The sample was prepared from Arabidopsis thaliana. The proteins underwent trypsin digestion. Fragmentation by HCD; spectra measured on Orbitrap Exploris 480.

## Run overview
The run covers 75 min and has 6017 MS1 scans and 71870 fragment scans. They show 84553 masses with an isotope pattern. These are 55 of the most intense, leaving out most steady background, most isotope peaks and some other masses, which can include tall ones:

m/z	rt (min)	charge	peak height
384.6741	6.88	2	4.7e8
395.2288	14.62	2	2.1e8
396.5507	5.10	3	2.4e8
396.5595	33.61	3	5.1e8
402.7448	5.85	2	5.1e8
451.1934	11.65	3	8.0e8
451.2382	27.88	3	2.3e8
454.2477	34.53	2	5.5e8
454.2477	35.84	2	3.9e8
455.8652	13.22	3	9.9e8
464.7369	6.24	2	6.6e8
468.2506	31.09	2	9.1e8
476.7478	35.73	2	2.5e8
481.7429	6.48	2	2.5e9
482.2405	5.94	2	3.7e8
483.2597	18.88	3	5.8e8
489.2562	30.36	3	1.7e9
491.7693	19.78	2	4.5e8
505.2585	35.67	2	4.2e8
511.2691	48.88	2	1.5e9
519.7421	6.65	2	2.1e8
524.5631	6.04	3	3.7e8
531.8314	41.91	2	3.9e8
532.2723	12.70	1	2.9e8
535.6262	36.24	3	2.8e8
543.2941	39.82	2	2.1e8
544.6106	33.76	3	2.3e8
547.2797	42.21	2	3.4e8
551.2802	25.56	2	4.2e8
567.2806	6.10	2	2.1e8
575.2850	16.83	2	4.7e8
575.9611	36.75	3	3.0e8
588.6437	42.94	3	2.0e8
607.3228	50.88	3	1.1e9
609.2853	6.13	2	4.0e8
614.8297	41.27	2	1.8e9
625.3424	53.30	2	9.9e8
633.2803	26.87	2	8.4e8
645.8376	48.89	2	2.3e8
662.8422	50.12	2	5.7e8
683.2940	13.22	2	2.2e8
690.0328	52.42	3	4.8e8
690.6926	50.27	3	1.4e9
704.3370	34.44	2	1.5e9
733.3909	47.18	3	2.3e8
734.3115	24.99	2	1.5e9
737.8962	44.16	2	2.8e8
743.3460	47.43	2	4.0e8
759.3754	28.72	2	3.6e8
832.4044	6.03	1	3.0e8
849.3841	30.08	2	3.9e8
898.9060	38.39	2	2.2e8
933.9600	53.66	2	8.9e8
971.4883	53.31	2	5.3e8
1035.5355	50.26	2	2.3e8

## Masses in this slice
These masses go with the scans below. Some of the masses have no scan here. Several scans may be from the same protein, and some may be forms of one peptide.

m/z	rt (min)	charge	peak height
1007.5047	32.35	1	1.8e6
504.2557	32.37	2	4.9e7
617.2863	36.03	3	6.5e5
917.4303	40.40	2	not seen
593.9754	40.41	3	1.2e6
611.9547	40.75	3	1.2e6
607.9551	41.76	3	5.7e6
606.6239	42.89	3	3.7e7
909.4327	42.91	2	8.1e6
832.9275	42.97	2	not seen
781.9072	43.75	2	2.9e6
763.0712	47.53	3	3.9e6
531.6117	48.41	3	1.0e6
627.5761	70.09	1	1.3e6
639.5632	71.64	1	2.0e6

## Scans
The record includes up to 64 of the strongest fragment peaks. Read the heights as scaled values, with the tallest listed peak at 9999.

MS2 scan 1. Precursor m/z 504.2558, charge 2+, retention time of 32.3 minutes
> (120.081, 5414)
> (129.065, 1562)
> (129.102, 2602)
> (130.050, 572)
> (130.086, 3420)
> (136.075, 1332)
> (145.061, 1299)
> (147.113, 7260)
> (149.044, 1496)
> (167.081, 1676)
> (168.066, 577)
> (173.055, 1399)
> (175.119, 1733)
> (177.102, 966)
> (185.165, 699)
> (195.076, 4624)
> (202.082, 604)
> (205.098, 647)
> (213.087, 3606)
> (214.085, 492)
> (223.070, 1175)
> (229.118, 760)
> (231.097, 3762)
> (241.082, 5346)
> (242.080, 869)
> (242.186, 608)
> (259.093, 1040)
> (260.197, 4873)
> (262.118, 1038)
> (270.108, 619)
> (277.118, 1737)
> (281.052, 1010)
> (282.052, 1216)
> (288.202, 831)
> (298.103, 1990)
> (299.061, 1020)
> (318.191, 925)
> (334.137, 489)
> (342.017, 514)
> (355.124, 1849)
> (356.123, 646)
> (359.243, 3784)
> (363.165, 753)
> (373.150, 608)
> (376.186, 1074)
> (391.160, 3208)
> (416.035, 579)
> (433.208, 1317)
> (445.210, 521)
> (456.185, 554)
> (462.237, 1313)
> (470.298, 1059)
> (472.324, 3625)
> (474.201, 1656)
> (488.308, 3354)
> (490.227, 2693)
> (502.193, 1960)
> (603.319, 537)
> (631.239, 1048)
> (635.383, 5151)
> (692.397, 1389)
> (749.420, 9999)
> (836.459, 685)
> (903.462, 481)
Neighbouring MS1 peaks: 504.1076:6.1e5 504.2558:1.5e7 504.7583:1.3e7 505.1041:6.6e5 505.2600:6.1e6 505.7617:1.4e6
Best match: EEGGFEVIK
Assignment confidence: 0.99
Source protein: Glutamine synthetase, chloroplastic/mitochondrial (GLN2, Q43127)
Interpreted peaks:
> (120.081, 5414) <F immonium>
> (129.065, 1562) <?>
> (129.102, 2602) <y1-H2O>
> (130.050, 572) <?>
> (130.086, 3420) <y1-NH3>
> (136.075, 1332) <?>
> (145.061, 1299) <?>
> (147.113, 7260) <y1>
> (149.044, 1496) <?>
> (167.081, 1676) <?>
> (168.066, 577) <?>
> (173.055, 1399) <?>
> (175.119, 1733) <?>
> (177.102, 966) <internal-GF-CO>
> (185.165, 699) <?>
> (195.076, 4624) <?>
> (202.082, 604) <?>
> (205.098, 647) <internal-GF>
> (213.087, 3606) <?>
> (214.085, 492) <?>
> (223.070, 1175) <?>
> (229.118, 760) <internal-EV>
> (231.097, 3762) <a2>
> (241.082, 5346) <b2-H2O>
> (242.080, 869) <?>
> (242.186, 608) <y2-H2O>
> (259.093, 1040) <b2>
> (260.197, 4873) <y2>
> (262.118, 1038) <internal-GGF>
> (270.108, 619) <?>
> (277.118, 1737) <internal-FE>
> (281.052, 1010) <?>
> (282.052, 1216) <?>
> (288.202, 831) <?>
> (298.103, 1990) <b3-H2O>
> (299.061, 1020) <?>
> (318.191, 925) <y5++>
> (334.137, 489) <internal-GFE>
> (342.017, 514) <?>
> (355.124, 1849) <b4-H2O>
> (356.123, 646) <?>
> (359.243, 3784) <?>
> (363.165, 753) <?>
> (373.150, 608) <?>
> (376.186, 1074) <internal-FEV>
> (391.160, 3208) <internal-EGGF>
> (416.035, 579) <?>
> (433.208, 1317) <internal-GFEV>
> (445.210, 521) <?>
> (456.185, 554) <?>
> (462.237, 1313) <?>
> (470.298, 1059) <y4-H2O>
> (472.324, 3625) <?>
> (474.201, 1656) <?>
> (488.308, 3354) <y4>
> (490.227, 2693) <?>
> (502.193, 1960) <b5-H2O>
> (603.319, 537) <?>
> (631.239, 1048) <b6-H2O>
> (635.383, 5151) <?>
> (692.397, 1389) <y6>
> (749.420, 9999) <y7>
> (836.459, 685) <?>
> (903.462, 481) <?>

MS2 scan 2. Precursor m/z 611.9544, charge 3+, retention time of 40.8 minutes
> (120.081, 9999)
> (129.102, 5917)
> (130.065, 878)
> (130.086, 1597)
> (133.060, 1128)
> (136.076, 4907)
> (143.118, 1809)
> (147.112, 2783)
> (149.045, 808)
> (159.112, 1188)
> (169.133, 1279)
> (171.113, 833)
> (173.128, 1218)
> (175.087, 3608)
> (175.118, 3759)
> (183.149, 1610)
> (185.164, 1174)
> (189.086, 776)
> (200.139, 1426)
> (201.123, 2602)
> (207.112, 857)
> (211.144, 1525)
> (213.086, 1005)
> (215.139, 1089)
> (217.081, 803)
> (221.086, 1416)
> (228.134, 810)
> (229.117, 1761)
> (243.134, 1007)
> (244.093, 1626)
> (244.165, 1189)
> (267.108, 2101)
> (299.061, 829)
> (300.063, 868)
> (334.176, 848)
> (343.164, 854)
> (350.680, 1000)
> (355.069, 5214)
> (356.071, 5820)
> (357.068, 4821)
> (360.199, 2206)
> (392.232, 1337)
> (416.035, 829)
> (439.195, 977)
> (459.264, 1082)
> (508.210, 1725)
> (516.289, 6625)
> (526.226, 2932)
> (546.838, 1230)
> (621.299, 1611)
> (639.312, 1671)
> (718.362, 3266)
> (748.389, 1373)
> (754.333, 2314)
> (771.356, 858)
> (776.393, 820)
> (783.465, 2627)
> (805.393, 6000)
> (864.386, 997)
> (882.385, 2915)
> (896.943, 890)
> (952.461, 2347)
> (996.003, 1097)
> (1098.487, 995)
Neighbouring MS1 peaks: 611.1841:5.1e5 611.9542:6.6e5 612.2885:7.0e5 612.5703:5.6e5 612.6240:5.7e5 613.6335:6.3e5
Best match: HETASIDQFSW(ox)GVANR
Assignment confidence: 0.90
Source protein: Glutamine synthetase, chloroplastic/mitochondrial (GLN2, Q43127)
Interpreted peaks:
> (120.081, 9999) <F immonium>
> (129.102, 5917) <?>
> (130.065, 878) <?>
> (130.086, 1597) <?>
> (133.060, 1128) <?>
> (136.076, 4907) <?>
> (143.118, 1809) <internal-VA-CO>
> (147.112, 2783) <?>
> (149.045, 808) <?>
> (159.112, 1188) <?>
> (169.133, 1279) <?>
> (171.113, 833) <internal-VA>
> (173.128, 1218) <internal-SI-CO>
> (175.087, 3608) <?>
> (175.118, 3759) <y1>
> (183.149, 1610) <?>
> (185.164, 1174) <?>
> (189.086, 776) <?>
> (200.139, 1426) <?>
> (201.123, 2602) <internal-SI>
> (207.112, 857) <?>
> (211.144, 1525) <?>
> (213.086, 1005) <?>
> (215.139, 1089) <?>
> (217.081, 803) <?>
> (221.086, 1416) <?>
> (228.134, 810) <internal-GVA>
> (229.117, 1761) <internal-ID>
> (243.134, 1007) <?>
> (244.093, 1626) <internal-DQ>
> (244.165, 1189) <?>
> (267.108, 2101) <b2>
> (299.061, 829) <?>
> (300.063, 868) <?>
> (334.176, 848) <?>
> (343.164, 854) <?>
> (350.680, 1000) <?>
> (355.069, 5214) <?>
> (356.071, 5820) <?>
> (357.068, 4821) <?>
> (360.199, 2206) <y3>
> (392.232, 1337) <?>
> (416.035, 829) <?>
> (439.195, 977) <b4>
> (459.264, 1082) <y4>
> (508.210, 1725) <b5-H2O>
> (516.289, 6625) <y5>
> (526.226, 2932) <b5>
> (546.838, 1230) <?>
> (621.299, 1611) <b6-H2O>
> (639.312, 1671) <b6>
> (718.362, 3266) <y6>
> (748.389, 1373) <?>
> (754.333, 2314) <b7>
> (771.356, 858) <?>
> (776.393, 820) <?>
> (783.465, 2627) <?>
> (805.393, 6000) <y7>
> (864.386, 997) <b8-H2O>
> (882.385, 2915) <b8>
> (896.943, 890) <?>
> (952.461, 2347) <y8>
> (996.003, 1097) <?>
> (1098.487, 995) <b10-H2O>

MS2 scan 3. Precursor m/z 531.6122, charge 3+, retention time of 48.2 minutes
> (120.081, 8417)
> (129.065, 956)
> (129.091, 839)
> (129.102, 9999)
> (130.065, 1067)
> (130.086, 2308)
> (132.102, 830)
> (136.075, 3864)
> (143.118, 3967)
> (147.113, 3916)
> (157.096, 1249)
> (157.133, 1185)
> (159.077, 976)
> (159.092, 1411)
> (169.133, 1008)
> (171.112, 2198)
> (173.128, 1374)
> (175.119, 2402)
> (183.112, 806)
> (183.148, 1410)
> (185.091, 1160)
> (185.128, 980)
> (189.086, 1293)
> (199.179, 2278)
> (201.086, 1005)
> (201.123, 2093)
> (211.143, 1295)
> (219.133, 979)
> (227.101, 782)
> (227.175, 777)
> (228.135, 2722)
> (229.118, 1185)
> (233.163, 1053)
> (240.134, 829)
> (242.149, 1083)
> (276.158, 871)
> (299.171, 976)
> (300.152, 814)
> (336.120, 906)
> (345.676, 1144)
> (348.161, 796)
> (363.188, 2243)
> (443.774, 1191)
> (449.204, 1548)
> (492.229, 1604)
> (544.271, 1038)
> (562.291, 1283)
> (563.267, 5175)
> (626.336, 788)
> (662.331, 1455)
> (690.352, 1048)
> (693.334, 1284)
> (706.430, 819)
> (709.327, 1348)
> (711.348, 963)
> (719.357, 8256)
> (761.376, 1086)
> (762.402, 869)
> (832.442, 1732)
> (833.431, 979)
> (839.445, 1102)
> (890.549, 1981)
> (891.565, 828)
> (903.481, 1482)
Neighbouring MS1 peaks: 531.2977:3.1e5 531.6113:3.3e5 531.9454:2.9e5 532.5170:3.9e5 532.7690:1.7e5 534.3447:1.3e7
Best match: TSM(ox)LLQALGVAESEK
Assignment confidence: 0.99
Source protein: Rubisco accumulation factor 1.2, chloroplastic (RAF1.2, Q9SR19)
Interpreted peaks:
> (120.081, 8417) <?>
> (129.065, 956) <?>
> (129.091, 839) <?>
> (129.102, 9999) <y1-H2O>
> (130.065, 1067) <?>
> (130.086, 2308) <y1-NH3>
> (132.102, 830) <?>
> (136.075, 3864) <?>
> (143.118, 3967) <?>
> (147.113, 3916) <y1>
> (157.096, 1249) <?>
> (157.133, 1185) <?>
> (159.077, 976) <?>
> (159.092, 1411) <?>
> (169.133, 1008) <?>
> (171.112, 2198) <?>
> (173.128, 1374) <?>
> (175.119, 2402) <?>
> (183.112, 806) <?>
> (183.148, 1410) <?>
> (185.091, 1160) <?>
> (185.128, 980) <?>
> (189.086, 1293) <b2>
> (199.179, 2278) <?>
> (201.086, 1005) <?>
> (201.123, 2093) <?>
> (211.143, 1295) <?>
> (219.133, 979) <?>
> (227.101, 782) <?>
> (227.175, 777) <?>
> (228.135, 2722) <internal-GVA>
> (229.118, 1185) <?>
> (233.163, 1053) <?>
> (240.134, 829) <?>
> (242.149, 1083) <internal-ALG>
> (276.158, 871) <y2>
> (299.171, 976) <?>
> (300.152, 814) <?>
> (336.120, 906) <b3>
> (345.676, 1144) <?>
> (348.161, 796) <internal-SM(ox)L>
> (363.188, 2243) <y3>
> (443.774, 1191) <?>
> (449.204, 1548) <b4>
> (492.229, 1604) <y4>
> (544.271, 1038) <b5-H2O>
> (562.291, 1283) <b5>
> (563.267, 5175) <y5>
> (626.336, 788) <?>
> (662.331, 1455) <y6>
> (690.352, 1048) <b6>
> (693.334, 1284) <?>
> (706.430, 819) <?>
> (709.327, 1348) <?>
> (711.348, 963) <?>
> (719.357, 8256) <y7>
> (761.376, 1086) <b7>
> (762.402, 869) <?>
> (832.442, 1732) <y8>
> (833.431, 979) <?>
> (839.445, 1102) <?>
> (890.549, 1981) <?>
> (891.565, 828) <?>
> (903.481, 1482) <y9>

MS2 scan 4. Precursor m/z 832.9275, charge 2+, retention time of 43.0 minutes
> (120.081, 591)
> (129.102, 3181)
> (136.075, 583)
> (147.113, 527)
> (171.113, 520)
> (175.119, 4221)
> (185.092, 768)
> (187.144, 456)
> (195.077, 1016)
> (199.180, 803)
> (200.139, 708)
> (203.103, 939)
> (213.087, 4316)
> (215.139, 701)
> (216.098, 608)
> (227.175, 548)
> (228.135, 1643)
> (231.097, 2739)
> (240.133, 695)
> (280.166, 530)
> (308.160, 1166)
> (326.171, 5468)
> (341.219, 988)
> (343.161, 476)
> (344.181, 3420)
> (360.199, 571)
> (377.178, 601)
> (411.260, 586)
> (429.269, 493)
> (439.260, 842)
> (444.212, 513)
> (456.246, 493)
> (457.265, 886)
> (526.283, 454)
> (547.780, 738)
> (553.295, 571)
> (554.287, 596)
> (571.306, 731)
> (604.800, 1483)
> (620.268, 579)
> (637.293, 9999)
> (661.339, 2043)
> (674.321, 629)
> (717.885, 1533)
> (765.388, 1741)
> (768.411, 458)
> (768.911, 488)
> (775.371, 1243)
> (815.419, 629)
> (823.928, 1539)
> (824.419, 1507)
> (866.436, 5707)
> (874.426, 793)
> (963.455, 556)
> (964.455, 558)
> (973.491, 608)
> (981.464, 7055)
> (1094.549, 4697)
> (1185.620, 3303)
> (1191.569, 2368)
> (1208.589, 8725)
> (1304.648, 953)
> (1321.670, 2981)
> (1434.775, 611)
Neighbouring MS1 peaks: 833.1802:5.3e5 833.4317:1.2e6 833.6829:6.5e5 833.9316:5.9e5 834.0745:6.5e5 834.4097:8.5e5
Best match: ETLLNLDTKPYSDR
Assignment confidence: 0.99
Source protein: Glutamine synthetase, chloroplastic/mitochondrial (GLN2, Q43127)
Interpreted peaks:
> (120.081, 591) <?>
> (129.102, 3181) <?>
> (136.075, 583) <Y immonium>
> (147.113, 527) <?>
> (171.113, 520) <?>
> (175.119, 4221) <y1>
> (185.092, 768) <?>
> (187.144, 456) <internal-TL-CO>
> (195.077, 1016) <?>
> (199.180, 803) <internal-LL-CO>
> (200.139, 708) <internal-LN-CO>
> (203.103, 939) <a2>
> (213.087, 4316) <b2-H2O>
> (215.139, 701) <internal-TL>
> (216.098, 608) <?>
> (227.175, 548) <internal-LL>
> (228.135, 1643) <internal-LN>
> (231.097, 2739) <b2>
> (240.133, 695) <?>
> (280.166, 530) <?>
> (308.160, 1166) <?>
> (326.171, 5468) <b3-H2O>
> (341.219, 988) <internal-LLN>
> (343.161, 476) <internal-NLD>
> (344.181, 3420) <b3>
> (360.199, 571) <?>
> (377.178, 601) <y3>
> (411.260, 586) <?>
> (429.269, 493) <a4>
> (439.260, 842) <?>
> (444.212, 513) <internal-NLDT>
> (456.246, 493) <internal-LNLD>
> (457.265, 886) <b4>
> (526.283, 454) <?>
> (547.780, 738) <y9++>
> (553.295, 571) <b5-H2O>
> (554.287, 596) <b5-NH3>
> (571.306, 731) <b5>
> (604.800, 1483) <y10++>
> (620.268, 579) <y5-NH3>
> (637.293, 9999) <y5>
> (661.339, 2043) <y11++>
> (674.321, 629) <?>
> (717.885, 1533) <y12++>
> (765.388, 1741) <y6>
> (768.411, 458) <y13++>
> (768.911, 488) <y13++ M+1>
> (775.371, 1243) <?>
> (815.419, 629) <?>
> (823.928, 1539) <precursor-H2O++>
> (824.419, 1507) <precursor-NH3++>
> (866.436, 5707) <y7>
> (874.426, 793) <?>
> (963.455, 556) <y8-H2O>
> (964.455, 558) <y8-H2O M+1>
> (973.491, 608) <?>
> (981.464, 7055) <y8>
> (1094.549, 4697) <y9>
> (1185.620, 3303) <?>
> (1191.569, 2368) <y10-NH3>
> (1208.589, 8725) <y10>
> (1304.648, 953) <y11-NH3>
> (1321.670, 2981) <y11>
> (1434.775, 611) <?>

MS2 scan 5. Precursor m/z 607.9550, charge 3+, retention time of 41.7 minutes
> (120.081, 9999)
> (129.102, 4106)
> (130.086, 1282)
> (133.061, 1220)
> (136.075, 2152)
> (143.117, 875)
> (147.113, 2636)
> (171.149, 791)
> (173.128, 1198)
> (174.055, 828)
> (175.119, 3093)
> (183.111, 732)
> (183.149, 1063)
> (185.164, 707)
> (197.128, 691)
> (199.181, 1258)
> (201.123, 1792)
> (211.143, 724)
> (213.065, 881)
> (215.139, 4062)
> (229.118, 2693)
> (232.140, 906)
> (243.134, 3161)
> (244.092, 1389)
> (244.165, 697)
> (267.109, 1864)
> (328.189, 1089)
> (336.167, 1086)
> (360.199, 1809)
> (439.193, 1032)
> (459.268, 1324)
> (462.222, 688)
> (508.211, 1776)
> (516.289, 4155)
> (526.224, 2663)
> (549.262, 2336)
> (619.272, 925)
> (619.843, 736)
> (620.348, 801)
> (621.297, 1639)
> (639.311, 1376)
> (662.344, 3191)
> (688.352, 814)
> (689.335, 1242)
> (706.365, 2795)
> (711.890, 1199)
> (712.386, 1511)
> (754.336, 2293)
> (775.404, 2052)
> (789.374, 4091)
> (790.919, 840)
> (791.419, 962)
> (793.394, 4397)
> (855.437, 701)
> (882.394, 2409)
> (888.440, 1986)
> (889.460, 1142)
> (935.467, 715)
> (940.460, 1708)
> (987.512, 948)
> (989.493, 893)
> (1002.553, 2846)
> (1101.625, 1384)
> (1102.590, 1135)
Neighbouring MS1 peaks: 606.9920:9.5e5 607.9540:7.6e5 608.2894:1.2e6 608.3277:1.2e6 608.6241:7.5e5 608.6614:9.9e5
Compared with scan 2, the neutral mass is about 12.00 Da lighter. Shared peaks include scan 2's b5, b6, b7, b8, y1, y3, y4 and y5. Shifted by that mass: scan 2's y6 to 706.365, y7 to 793.394, y8 to 940.460.
Best match: HETASIDQFSW(kyn)GVANR
Assignment confidence: 0.90
Source protein: Glutamine synthetase, chloroplastic/mitochondrial (GLN2, Q43127)
Interpreted peaks:
> (120.081, 9999) <F immonium>
> (129.102, 4106) <?>
> (130.086, 1282) <?>
> (133.061, 1220) <?>
> (136.075, 2152) <?>
> (143.117, 875) <?>
> (147.113, 2636) <?>
> (171.149, 791) <?>
> (173.128, 1198) <internal-SI-CO>
> (174.055, 828) <?>
> (175.119, 3093) <y1>
> (183.111, 732) <internal-SI-H2O>
> (183.149, 1063) <?>
> (185.164, 707) <?>
> (197.128, 691) <?>
> (199.181, 1258) <?>
> (201.123, 1792) <internal-SI>
> (211.143, 724) <?>
> (213.065, 881) <?>
> (215.139, 4062) <?>
> (229.118, 2693) <internal-ID>
> (232.140, 906) <?>
> (243.134, 3161) <?>
> (244.092, 1389) <internal-DQ>
> (244.165, 697) <?>
> (267.109, 1864) <b2>
> (328.189, 1089) <?>
> (336.167, 1086) <?>
> (360.199, 1809) <y3>
> (439.193, 1032) <b4>
> (459.268, 1324) <y4>
> (462.222, 688) <y8-NH3++>
> (508.211, 1776) <b5-H2O>
> (516.289, 4155) <y5>
> (526.224, 2663) <b5>
> (549.262, 2336) <?>
> (619.272, 925) <?>
> (619.843, 736) <?>
> (620.348, 801) <?>
> (621.297, 1639) <b6-H2O>
> (639.311, 1376) <b6>
> (662.344, 3191) <?>
> (688.352, 814) <?>
> (689.335, 1242) <y6-NH3>
> (706.365, 2795) <y6>
> (711.890, 1199) <?>
> (712.386, 1511) <?>
> (754.336, 2293) <b7>
> (775.404, 2052) <?>
> (789.374, 4091) <?>
> (790.919, 840) <?>
> (791.419, 962) <?>
> (793.394, 4397) <y7>
> (855.437, 701) <?>
> (882.394, 2409) <b8>
> (888.440, 1986) <?>
> (889.460, 1142) <?>
> (935.467, 715) <?>
> (940.460, 1708) <y8>
> (987.512, 948) <?>
> (989.493, 893) <?>
> (1002.553, 2846) <?>
> (1101.625, 1384) <?>
> (1102.590, 1135) <?>

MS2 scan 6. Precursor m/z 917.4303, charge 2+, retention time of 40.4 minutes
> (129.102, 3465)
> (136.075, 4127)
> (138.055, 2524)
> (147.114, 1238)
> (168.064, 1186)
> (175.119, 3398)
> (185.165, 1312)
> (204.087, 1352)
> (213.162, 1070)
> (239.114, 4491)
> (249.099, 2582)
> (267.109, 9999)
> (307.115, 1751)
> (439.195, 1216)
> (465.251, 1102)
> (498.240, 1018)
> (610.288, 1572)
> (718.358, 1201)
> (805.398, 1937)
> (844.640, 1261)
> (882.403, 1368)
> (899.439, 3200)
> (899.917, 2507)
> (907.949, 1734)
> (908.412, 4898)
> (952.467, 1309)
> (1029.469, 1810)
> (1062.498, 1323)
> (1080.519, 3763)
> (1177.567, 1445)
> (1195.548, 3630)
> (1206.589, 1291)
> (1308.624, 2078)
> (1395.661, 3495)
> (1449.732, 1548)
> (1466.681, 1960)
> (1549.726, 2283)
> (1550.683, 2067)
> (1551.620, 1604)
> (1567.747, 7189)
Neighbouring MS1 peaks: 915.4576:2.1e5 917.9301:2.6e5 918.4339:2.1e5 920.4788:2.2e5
Same neutral mass as scan 2, in a different charge state and at about the same time. The peaks in common include scan 2's b2, b4, b8, y1, y6, y7 and y8.
Best match: HETASIDQFSW(ox)GVANR
Assignment confidence: 0.70
Close rivals: anything else (0.30)
Source protein: Glutamine synthetase, chloroplastic/mitochondrial (GLN2, Q43127), if the peptide is right
Interpreted peaks:
> (129.102, 3465) <?>
> (136.075, 4127) <?>
> (138.055, 2524) <?>
> (147.114, 1238) <?>
> (168.064, 1186) <?>
> (175.119, 3398) <y1>
> (185.165, 1312) <?>
> (204.087, 1352) <?>
> (213.162, 1070) <?>
> (239.114, 4491) <a2>
> (249.099, 2582) <b2-H2O>
> (267.109, 9999) <b2>
> (307.115, 1751) <?>
> (439.195, 1216) <b4>
> (465.251, 1102) <?>
> (498.240, 1018) <?>
> (610.288, 1572) <?>
> (718.358, 1201) <y6>
> (805.398, 1937) <y7>
> (844.640, 1261) <?>
> (882.403, 1368) <b8>
> (899.439, 3200) <?>
> (899.917, 2507) <?>
> (907.949, 1734) <?>
> (908.412, 4898) <precursor-H2O++>
> (952.467, 1309) <y8>
> (1029.469, 1810) <b9>
> (1062.498, 1323) <y9-H2O>
> (1080.519, 3763) <y9>
> (1177.567, 1445) <?>
> (1195.548, 3630) <y10>
> (1206.589, 1291) <?>
> (1308.624, 2078) <y11>
> (1395.661, 3495) <y12>
> (1449.732, 1548) <?>
> (1466.681, 1960) <y13>
> (1549.726, 2283) <y14-H2O>
> (1550.683, 2067) <?>
> (1551.620, 1604) <?>
> (1567.747, 7189) <y14>

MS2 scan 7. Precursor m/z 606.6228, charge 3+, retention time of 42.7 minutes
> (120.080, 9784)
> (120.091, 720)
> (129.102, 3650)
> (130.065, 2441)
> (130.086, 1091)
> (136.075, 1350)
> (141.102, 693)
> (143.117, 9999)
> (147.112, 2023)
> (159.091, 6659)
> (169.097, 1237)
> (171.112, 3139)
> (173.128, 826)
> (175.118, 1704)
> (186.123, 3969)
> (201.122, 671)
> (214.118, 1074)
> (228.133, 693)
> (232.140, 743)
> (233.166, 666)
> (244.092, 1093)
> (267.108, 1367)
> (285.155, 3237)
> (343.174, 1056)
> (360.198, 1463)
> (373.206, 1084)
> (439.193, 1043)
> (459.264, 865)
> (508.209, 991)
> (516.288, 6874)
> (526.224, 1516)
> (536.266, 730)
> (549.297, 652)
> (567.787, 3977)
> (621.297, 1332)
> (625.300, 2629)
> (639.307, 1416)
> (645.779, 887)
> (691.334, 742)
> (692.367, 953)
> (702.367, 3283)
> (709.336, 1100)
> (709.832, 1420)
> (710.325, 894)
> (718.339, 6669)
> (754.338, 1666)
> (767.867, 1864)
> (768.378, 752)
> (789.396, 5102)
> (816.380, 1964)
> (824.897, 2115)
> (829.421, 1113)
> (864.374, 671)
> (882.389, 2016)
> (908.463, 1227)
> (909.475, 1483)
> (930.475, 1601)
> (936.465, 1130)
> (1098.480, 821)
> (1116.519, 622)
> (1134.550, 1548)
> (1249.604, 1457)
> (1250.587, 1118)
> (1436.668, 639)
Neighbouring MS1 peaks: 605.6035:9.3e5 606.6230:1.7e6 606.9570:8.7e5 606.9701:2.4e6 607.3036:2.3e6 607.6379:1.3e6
Against scan 5, this peptide measures about 4.00 Da lighter. Recurring here: scan 5's b5, b6, b7, b8, y1, y3, y4 and y5. Shifted by that mass: that scan's y6 to 702.367, y7 to 789.396, y8 to 936.465.
Best match: HETASIDQFSWGVANR
Assignment confidence: 0.99
Source protein: Glutamine synthetase, chloroplastic/mitochondrial (GLN2, Q43127)
Interpreted peaks:
> (120.080, 9784) <F immonium>
> (120.091, 720) <?>
> (129.102, 3650) <?>
> (130.065, 2441) <?>
> (130.086, 1091) <?>
> (136.075, 1350) <?>
> (141.102, 693) <?>
> (143.117, 9999) <internal-VA-CO>
> (147.112, 2023) <?>
> (159.091, 6659) <W immonium>
> (169.097, 1237) <?>
> (171.112, 3139) <internal-VA>
> (173.128, 826) <internal-SI-CO>
> (175.118, 1704) <y1>
> (186.123, 3969) <?>
> (201.122, 671) <internal-SI>
> (214.118, 1074) <?>
> (228.133, 693) <internal-GVA>
> (232.140, 743) <?>
> (233.166, 666) <?>
> (244.092, 1093) <internal-DQ>
> (267.108, 1367) <b2>
> (285.155, 3237) <internal-VAN>
> (343.174, 1056) <y3-NH3>
> (360.198, 1463) <y3>
> (373.206, 1084) <internal-TASI>
> (439.193, 1043) <b4>
> (459.264, 865) <y4>
> (508.209, 991) <b5-H2O>
> (516.288, 6874) <y5>
> (526.224, 1516) <b5>
> (536.266, 730) <?>
> (549.297, 652) <?>
> (567.787, 3977) <?>
> (621.297, 1332) <b6-H2O>
> (625.300, 2629) <?>
> (639.307, 1416) <b6>
> (645.779, 887) <?>
> (691.334, 742) <?>
> (692.367, 953) <?>
> (702.367, 3283) <y6>
> (709.336, 1100) <?>
> (709.832, 1420) <?>
> (710.325, 894) <?>
> (718.339, 6669) <?>
> (754.338, 1666) <b7>
> (767.867, 1864) <y14-NH3++>
> (768.378, 752) <?>
> (789.396, 5102) <y7>
> (816.380, 1964) <?>
> (824.897, 2115) <?>
> (829.421, 1113) <?>
> (864.374, 671) <b8-H2O>
> (882.389, 2016) <b8>
> (908.463, 1227) <?>
> (909.475, 1483) <?>
> (930.475, 1601) <?>
> (936.465, 1130) <y8>
> (1098.480, 821) <b10-H2O>
> (1116.519, 622) <?>
> (1134.550, 1548) <?>
> (1249.604, 1457) <?>
> (1250.587, 1118) <?>
> (1436.668, 639) <?>

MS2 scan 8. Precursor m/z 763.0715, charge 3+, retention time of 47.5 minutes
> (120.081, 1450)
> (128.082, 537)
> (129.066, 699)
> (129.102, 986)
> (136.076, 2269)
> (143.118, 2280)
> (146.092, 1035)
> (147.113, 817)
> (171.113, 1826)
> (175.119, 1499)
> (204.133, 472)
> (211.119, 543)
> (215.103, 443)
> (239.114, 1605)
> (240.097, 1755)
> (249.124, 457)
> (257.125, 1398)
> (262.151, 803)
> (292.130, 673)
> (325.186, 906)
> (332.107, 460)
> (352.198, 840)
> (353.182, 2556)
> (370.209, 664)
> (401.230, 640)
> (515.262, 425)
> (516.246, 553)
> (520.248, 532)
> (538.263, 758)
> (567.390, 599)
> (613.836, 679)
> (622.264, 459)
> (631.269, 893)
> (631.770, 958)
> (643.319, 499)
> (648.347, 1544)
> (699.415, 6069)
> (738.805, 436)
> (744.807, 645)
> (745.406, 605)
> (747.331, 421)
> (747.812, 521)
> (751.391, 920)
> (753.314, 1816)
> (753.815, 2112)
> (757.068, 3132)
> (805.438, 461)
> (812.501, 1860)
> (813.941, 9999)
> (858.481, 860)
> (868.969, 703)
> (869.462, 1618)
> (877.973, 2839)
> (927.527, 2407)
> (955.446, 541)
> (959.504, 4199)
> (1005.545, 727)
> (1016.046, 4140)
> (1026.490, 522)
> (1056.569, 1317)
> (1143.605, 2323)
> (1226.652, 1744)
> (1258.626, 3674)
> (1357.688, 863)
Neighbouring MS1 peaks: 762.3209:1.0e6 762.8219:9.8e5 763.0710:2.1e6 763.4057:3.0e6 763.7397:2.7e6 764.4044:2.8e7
Best match: QQLYQPFRPPSSPIPTQFR
Assignment confidence: 0.99
Source protein: Rubisco accumulation factor 1.2, chloroplastic (RAF1.2, Q9SR19)
Interpreted peaks:
> (120.081, 1450) <F immonium>
> (128.082, 537) <?>
> (129.066, 699) <?>
> (129.102, 986) <?>
> (136.076, 2269) <Y immonium>
> (143.118, 2280) <?>
> (146.092, 1035) <?>
> (147.113, 817) <?>
> (171.113, 1826) <?>
> (175.119, 1499) <y1>
> (204.133, 472) <?>
> (211.119, 543) <?>
> (215.103, 443) <?>
> (239.114, 1605) <b2-H2O>
> (240.097, 1755) <b2-NH3>
> (249.124, 457) <?>
> (257.125, 1398) <b2>
> (262.151, 803) <?>
> (292.130, 673) <internal-YQ>
> (325.186, 906) <?>
> (332.107, 460) <?>
> (352.198, 840) <b3-H2O>
> (353.182, 2556) <b3-NH3>
> (370.209, 664) <b3>
> (401.230, 640) <internal-PFR>
> (515.262, 425) <b4-H2O>
> (516.246, 553) <b4-NH3>
> (520.248, 532) <?>
> (538.263, 758) <?>
> (567.390, 599) <?>
> (613.836, 679) <y11++>
> (622.264, 459) <?>
> (631.269, 893) <?>
> (631.770, 958) <?>
> (643.319, 499) <b5-H2O>
> (648.347, 1544) <y5>
> (699.415, 6069) <?>
> (738.805, 436) <?>
> (744.807, 645) <?>
> (745.406, 605) <?>
> (747.331, 421) <?>
> (747.812, 521) <?>
> (751.391, 920) <?>
> (753.314, 1816) <?>
> (753.815, 2112) <?>
> (757.068, 3132) <precursor-H2O+++>
> (805.438, 461) <?>
> (812.501, 1860) <?>
> (813.941, 9999) <y14++>
> (858.481, 860) <y7>
> (868.969, 703) <b15++>
> (869.462, 1618) <y15-NH3++>
> (877.973, 2839) <y15++>
> (927.527, 2407) <?>
> (955.446, 541) <?>
> (959.504, 4199) <y16++>
> (1005.545, 727) <?>
> (1016.046, 4140) <y17++>
> (1026.490, 522) <?>
> (1056.569, 1317) <?>
> (1143.605, 2323) <?>
> (1226.652, 1744) <y11>
> (1258.626, 3674) <?>
> (1357.688, 863) <?>

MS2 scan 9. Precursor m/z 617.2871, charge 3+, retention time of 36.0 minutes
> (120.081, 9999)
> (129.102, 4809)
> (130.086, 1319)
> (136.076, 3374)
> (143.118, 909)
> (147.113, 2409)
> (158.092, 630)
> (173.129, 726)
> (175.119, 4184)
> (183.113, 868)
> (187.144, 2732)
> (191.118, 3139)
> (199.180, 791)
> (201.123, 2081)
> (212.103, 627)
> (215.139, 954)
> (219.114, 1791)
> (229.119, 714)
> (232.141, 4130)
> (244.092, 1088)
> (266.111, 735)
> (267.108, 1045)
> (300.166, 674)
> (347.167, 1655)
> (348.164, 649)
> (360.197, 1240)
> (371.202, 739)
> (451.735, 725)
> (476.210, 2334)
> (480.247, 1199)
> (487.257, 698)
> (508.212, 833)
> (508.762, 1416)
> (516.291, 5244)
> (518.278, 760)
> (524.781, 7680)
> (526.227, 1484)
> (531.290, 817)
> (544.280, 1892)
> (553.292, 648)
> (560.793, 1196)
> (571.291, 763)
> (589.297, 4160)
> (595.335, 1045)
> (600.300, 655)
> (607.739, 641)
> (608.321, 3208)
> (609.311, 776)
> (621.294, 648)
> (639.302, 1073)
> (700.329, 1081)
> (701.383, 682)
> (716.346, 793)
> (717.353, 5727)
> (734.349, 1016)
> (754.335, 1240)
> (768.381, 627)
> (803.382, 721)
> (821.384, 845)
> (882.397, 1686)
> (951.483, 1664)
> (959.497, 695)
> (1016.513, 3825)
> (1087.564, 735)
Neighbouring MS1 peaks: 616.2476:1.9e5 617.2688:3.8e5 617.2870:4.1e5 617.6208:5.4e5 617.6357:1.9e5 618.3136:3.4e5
Compared with scan 7, this peptide measures about 31.99 Da heavier. Recurring here: scan 7's b2, b5, b6, b7, b8, y1, y3 and y5. Shifted by that mass: that scan's y6 to 734.349, y7 to 821.384.
Best match: HETASIDQFSW(diox)GVANR
Assignment confidence: 0.90
Source protein: Glutamine synthetase, chloroplastic/mitochondrial (GLN2, Q43127)
Interpreted peaks:
> (120.081, 9999) <F immonium>
> (129.102, 4809) <?>
> (130.086, 1319) <?>
> (136.076, 3374) <?>
> (143.118, 909) <?>
> (147.113, 2409) <?>
> (158.092, 630) <y1-NH3>
> (173.129, 726) <?>
> (175.119, 4184) <y1>
> (183.113, 868) <?>
> (187.144, 2732) <?>
> (191.118, 3139) <?>
> (199.180, 791) <?>
> (201.123, 2081) <?>
> (212.103, 627) <?>
> (215.139, 954) <?>
> (219.114, 1791) <?>
> (229.119, 714) <?>
> (232.141, 4130) <?>
> (244.092, 1088) <?>
> (266.111, 735) <?>
> (267.108, 1045) <b2>
> (300.166, 674) <?>
> (347.167, 1655) <?>
> (348.164, 649) <?>
> (360.197, 1240) <y3>
> (371.202, 739) <?>
> (451.735, 725) <?>
> (476.210, 2334) <?>
> (480.247, 1199) <?>
> (487.257, 698) <?>
> (508.212, 833) <b5-H2O>
> (508.762, 1416) <?>
> (516.291, 5244) <y5>
> (518.278, 760) <?>
> (524.781, 7680) <?>
> (526.227, 1484) <b5>
> (531.290, 817) <?>
> (544.280, 1892) <?>
> (553.292, 648) <?>
> (560.793, 1196) <?>
> (571.291, 763) <?>
> (589.297, 4160) <?>
> (595.335, 1045) <?>
> (600.300, 655) <?>
> (607.739, 641) <?>
> (608.321, 3208) <?>
> (609.311, 776) <?>
> (621.294, 648) <b6-H2O>
> (639.302, 1073) <b6>
> (700.329, 1081) <?>
> (701.383, 682) <?>
> (716.346, 793) <?>
> (717.353, 5727) <?>
> (734.349, 1016) <y6>
> (754.335, 1240) <b7>
> (768.381, 627) <?>
> (803.382, 721) <y7-H2O>
> (821.384, 845) <y7>
> (882.397, 1686) <b8>
> (951.483, 1664) <?>
> (959.497, 695) <?>
> (1016.513, 3825) <?>
> (1087.564, 735) <?>

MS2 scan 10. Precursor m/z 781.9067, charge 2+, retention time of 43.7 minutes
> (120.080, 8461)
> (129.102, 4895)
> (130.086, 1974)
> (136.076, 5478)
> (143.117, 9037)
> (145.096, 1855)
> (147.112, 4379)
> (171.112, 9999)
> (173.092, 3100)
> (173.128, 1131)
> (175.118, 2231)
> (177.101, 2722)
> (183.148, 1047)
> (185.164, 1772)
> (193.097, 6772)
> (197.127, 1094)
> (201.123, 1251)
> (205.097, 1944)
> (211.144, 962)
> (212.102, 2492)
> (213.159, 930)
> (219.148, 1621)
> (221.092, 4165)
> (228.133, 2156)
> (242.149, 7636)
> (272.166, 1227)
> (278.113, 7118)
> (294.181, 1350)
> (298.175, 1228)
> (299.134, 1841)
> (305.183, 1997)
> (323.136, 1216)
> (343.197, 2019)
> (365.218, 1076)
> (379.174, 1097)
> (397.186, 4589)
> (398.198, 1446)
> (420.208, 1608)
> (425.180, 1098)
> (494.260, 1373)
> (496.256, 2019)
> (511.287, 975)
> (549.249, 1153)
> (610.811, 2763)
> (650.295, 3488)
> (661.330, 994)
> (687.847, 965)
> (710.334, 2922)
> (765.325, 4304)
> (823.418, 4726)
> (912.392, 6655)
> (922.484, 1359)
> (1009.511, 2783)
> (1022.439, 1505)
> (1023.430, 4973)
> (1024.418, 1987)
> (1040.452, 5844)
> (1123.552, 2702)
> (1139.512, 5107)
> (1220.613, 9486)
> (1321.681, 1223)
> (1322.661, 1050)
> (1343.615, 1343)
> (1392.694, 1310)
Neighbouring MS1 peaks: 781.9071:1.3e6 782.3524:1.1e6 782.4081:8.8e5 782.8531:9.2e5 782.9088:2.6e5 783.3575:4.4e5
Best match: (ac)-AKTGVFDSDPTAIAK
Assignment confidence: 0.55
Close rivals: anything else (0.45)
Source protein: U-box domain-containing protein 9 (PUB9, Q9SRT0), if the peptide is right
Interpreted peaks:
> (120.080, 8461) <F immonium>
> (129.102, 4895) <y1-H2O>
> (130.086, 1974) <y1-NH3>
> (136.076, 5478) <?>
> (143.117, 9037) <?>
> (145.096, 1855) <?>
> (147.112, 4379) <y1>
> (171.112, 9999) <?>
> (173.092, 3100) <?>
> (173.128, 1131) <?>
> (175.118, 2231) <?>
> (177.101, 2722) <?>
> (183.148, 1047) <?>
> (185.164, 1772) <?>
> (193.097, 6772) <?>
> (197.127, 1094) <?>
> (201.123, 1251) <y2-NH3>
> (205.097, 1944) <?>
> (211.144, 962) <?>
> (212.102, 2492) <?>
> (213.159, 930) <?>
> (219.148, 1621) <?>
> (221.092, 4165) <?>
> (228.133, 2156) <?>
> (242.149, 7636) <b2>
> (272.166, 1227) <?>
> (278.113, 7118) <?>
> (294.181, 1350) <?>
> (298.175, 1228) <?>
> (299.134, 1841) <?>
> (305.183, 1997) <?>
> (323.136, 1216) <?>
> (343.197, 2019) <b3>
> (365.218, 1076) <?>
> (379.174, 1097) <?>
> (397.186, 4589) <?>
> (398.198, 1446) <?>
> (420.208, 1608) <?>
> (425.180, 1098) <?>
> (494.260, 1373) <?>
> (496.256, 2019) <?>
> (511.287, 975) <?>
> (549.249, 1153) <?>
> (610.811, 2763) <y12++>
> (650.295, 3488) <?>
> (661.330, 994) <y13++>
> (687.847, 965) <?>
> (710.334, 2922) <?>
> (765.325, 4304) <?>
> (823.418, 4726) <?>
> (912.392, 6655) <?>
> (922.484, 1359) <?>
> (1009.511, 2783) <?>
> (1022.439, 1505) <?>
> (1023.430, 4973) <?>
> (1024.418, 1987) <?>
> (1040.452, 5844) <?>
> (1123.552, 2702) <?>
> (1139.512, 5107) <?>
> (1220.613, 9486) <y12>
> (1321.681, 1223) <?>
> (1322.661, 1050) <?>
> (1343.615, 1343) <?>
> (1392.694, 1310) <?>
Another precursor seems to contribute: GYGFVQFDTEDSAK [z=2] - b2 221.092 | b3 278.113 | y3 305.183 | y4 420.208 | b4 425.180 | y5 549.249 | y6 650.295 | y7 765.325 | y8 912.392 | y9 1040.452 | y10 1139.512 | y12 1343.615

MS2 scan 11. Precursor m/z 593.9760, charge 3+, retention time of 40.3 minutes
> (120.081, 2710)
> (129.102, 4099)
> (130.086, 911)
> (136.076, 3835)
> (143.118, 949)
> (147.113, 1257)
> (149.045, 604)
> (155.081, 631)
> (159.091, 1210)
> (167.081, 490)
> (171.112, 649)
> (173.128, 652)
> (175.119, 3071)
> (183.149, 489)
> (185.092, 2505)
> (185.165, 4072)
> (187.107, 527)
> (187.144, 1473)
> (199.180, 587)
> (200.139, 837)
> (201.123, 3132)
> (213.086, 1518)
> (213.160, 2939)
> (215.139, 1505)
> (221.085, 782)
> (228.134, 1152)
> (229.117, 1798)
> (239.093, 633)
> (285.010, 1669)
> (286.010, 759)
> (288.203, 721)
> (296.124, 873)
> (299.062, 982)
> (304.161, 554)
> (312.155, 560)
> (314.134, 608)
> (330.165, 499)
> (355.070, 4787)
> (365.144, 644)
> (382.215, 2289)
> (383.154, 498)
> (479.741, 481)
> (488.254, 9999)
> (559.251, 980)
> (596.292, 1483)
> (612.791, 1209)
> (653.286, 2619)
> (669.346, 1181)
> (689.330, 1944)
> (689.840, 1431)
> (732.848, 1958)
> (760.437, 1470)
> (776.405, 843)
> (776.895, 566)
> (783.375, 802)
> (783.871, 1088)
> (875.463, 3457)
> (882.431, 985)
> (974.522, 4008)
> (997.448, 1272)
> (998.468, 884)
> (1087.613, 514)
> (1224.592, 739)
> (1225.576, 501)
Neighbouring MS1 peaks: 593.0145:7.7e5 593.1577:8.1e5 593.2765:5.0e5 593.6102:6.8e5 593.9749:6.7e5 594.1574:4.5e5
Best match: VETLLNLDTKP(ox)YSDR
Assignment confidence: 0.70
Close rivals: anything else (0.30)
Source protein: Glutamine synthetase, chloroplastic/mitochondrial (GLN2, Q43127), if the peptide is right
Interpreted peaks:
> (120.081, 2710) <?>
> (129.102, 4099) <?>
> (130.086, 911) <?>
> (136.076, 3835) <Y immonium>
> (143.118, 949) <?>
> (147.113, 1257) <?>
> (149.045, 604) <?>
> (155.081, 631) <?>
> (159.091, 1210) <?>
> (167.081, 490) <?>
> (171.112, 649) <?>
> (173.128, 652) <?>
> (175.119, 3071) <y1>
> (183.149, 489) <?>
> (185.092, 2505) <?>
> (185.165, 4072) <?>
> (187.107, 527) <?>
> (187.144, 1473) <?>
> (199.180, 587) <?>
> (200.139, 837) <?>
> (201.123, 3132) <a2>
> (213.086, 1518) <?>
> (213.160, 2939) <?>
> (215.139, 1505) <?>
> (221.085, 782) <?>
> (228.134, 1152) <?>
> (229.117, 1798) <b2>
> (239.093, 633) <?>
> (285.010, 1669) <?>
> (286.010, 759) <?>
> (288.203, 721) <?>
> (296.124, 873) <?>
> (299.062, 982) <?>
> (304.161, 554) <?>
> (312.155, 560) <b3-H2O>
> (314.134, 608) <?>
> (330.165, 499) <b3>
> (355.070, 4787) <?>
> (365.144, 644) <?>
> (382.215, 2289) <?>
> (383.154, 498) <?>
> (479.741, 481) <?>
> (488.254, 9999) <?>
> (559.251, 980) <?>
> (596.292, 1483) <?>
> (612.791, 1209) <y10++>
> (653.286, 2619) <y5>
> (669.346, 1181) <y11++>
> (689.330, 1944) <?>
> (689.840, 1431) <?>
> (732.848, 1958) <?>
> (760.437, 1470) <?>
> (776.405, 843) <y13++>
> (776.895, 566) <?>
> (783.375, 802) <?>
> (783.871, 1088) <?>
> (875.463, 3457) <?>
> (882.431, 985) <y7>
> (974.522, 4008) <?>
> (997.448, 1272) <y8>
> (998.468, 884) <?>
> (1087.613, 514) <?>
> (1224.592, 739) <y10>
> (1225.576, 501) <?>

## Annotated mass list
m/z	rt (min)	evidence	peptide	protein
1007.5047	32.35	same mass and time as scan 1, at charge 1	EEGGFEVIK	GLN2
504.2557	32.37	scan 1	EEGGFEVIK	GLN2
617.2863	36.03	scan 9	HETASIDQFSW(diox)GVANR	GLN2
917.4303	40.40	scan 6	HETASIDQFSW(ox)GVANR (uncertain)	GLN2, if the peptide is right
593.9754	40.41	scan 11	VETLLNLDTKP(ox)YSDR (uncertain)	GLN2, if the peptide is right
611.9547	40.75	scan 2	HETASIDQFSW(ox)GVANR	GLN2
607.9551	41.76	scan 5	HETASIDQFSW(kyn)GVANR	GLN2
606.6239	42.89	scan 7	HETASIDQFSWGVANR	GLN2
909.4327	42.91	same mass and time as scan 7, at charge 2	HETASIDQFSWGVANR	GLN2
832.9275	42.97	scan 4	ETLLNLDTKPYSDR	GLN2
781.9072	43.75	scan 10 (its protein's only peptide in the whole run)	(ac)-AKTGVFDSDPTAIAK (uncertain)	PUB9, if the peptide is right (rests on one peptide)
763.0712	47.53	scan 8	QQLYQPFRPPSSPIPTQFR	RAF1.2
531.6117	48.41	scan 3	TSM(ox)LLQALGVAESEK	RAF1.2
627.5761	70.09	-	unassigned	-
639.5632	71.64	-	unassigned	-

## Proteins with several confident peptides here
- Scans 1, 2, 4, 5, 7 and 9: 3 peptides of Glutamine synthetase, chloroplastic/mitochondrial (GLN2, Q43127). These scans cover residues 63-76, 317-325 and 354-369 of its 430 residues. Scans 6 and 11 may belong here too.
- Scans 3 and 8: 2 peptides of Rubisco accumulation factor 1.2, chloroplastic (RAF1.2, Q9SR19). These scans cover residues 62-80 and 241-255 of its 449 residues.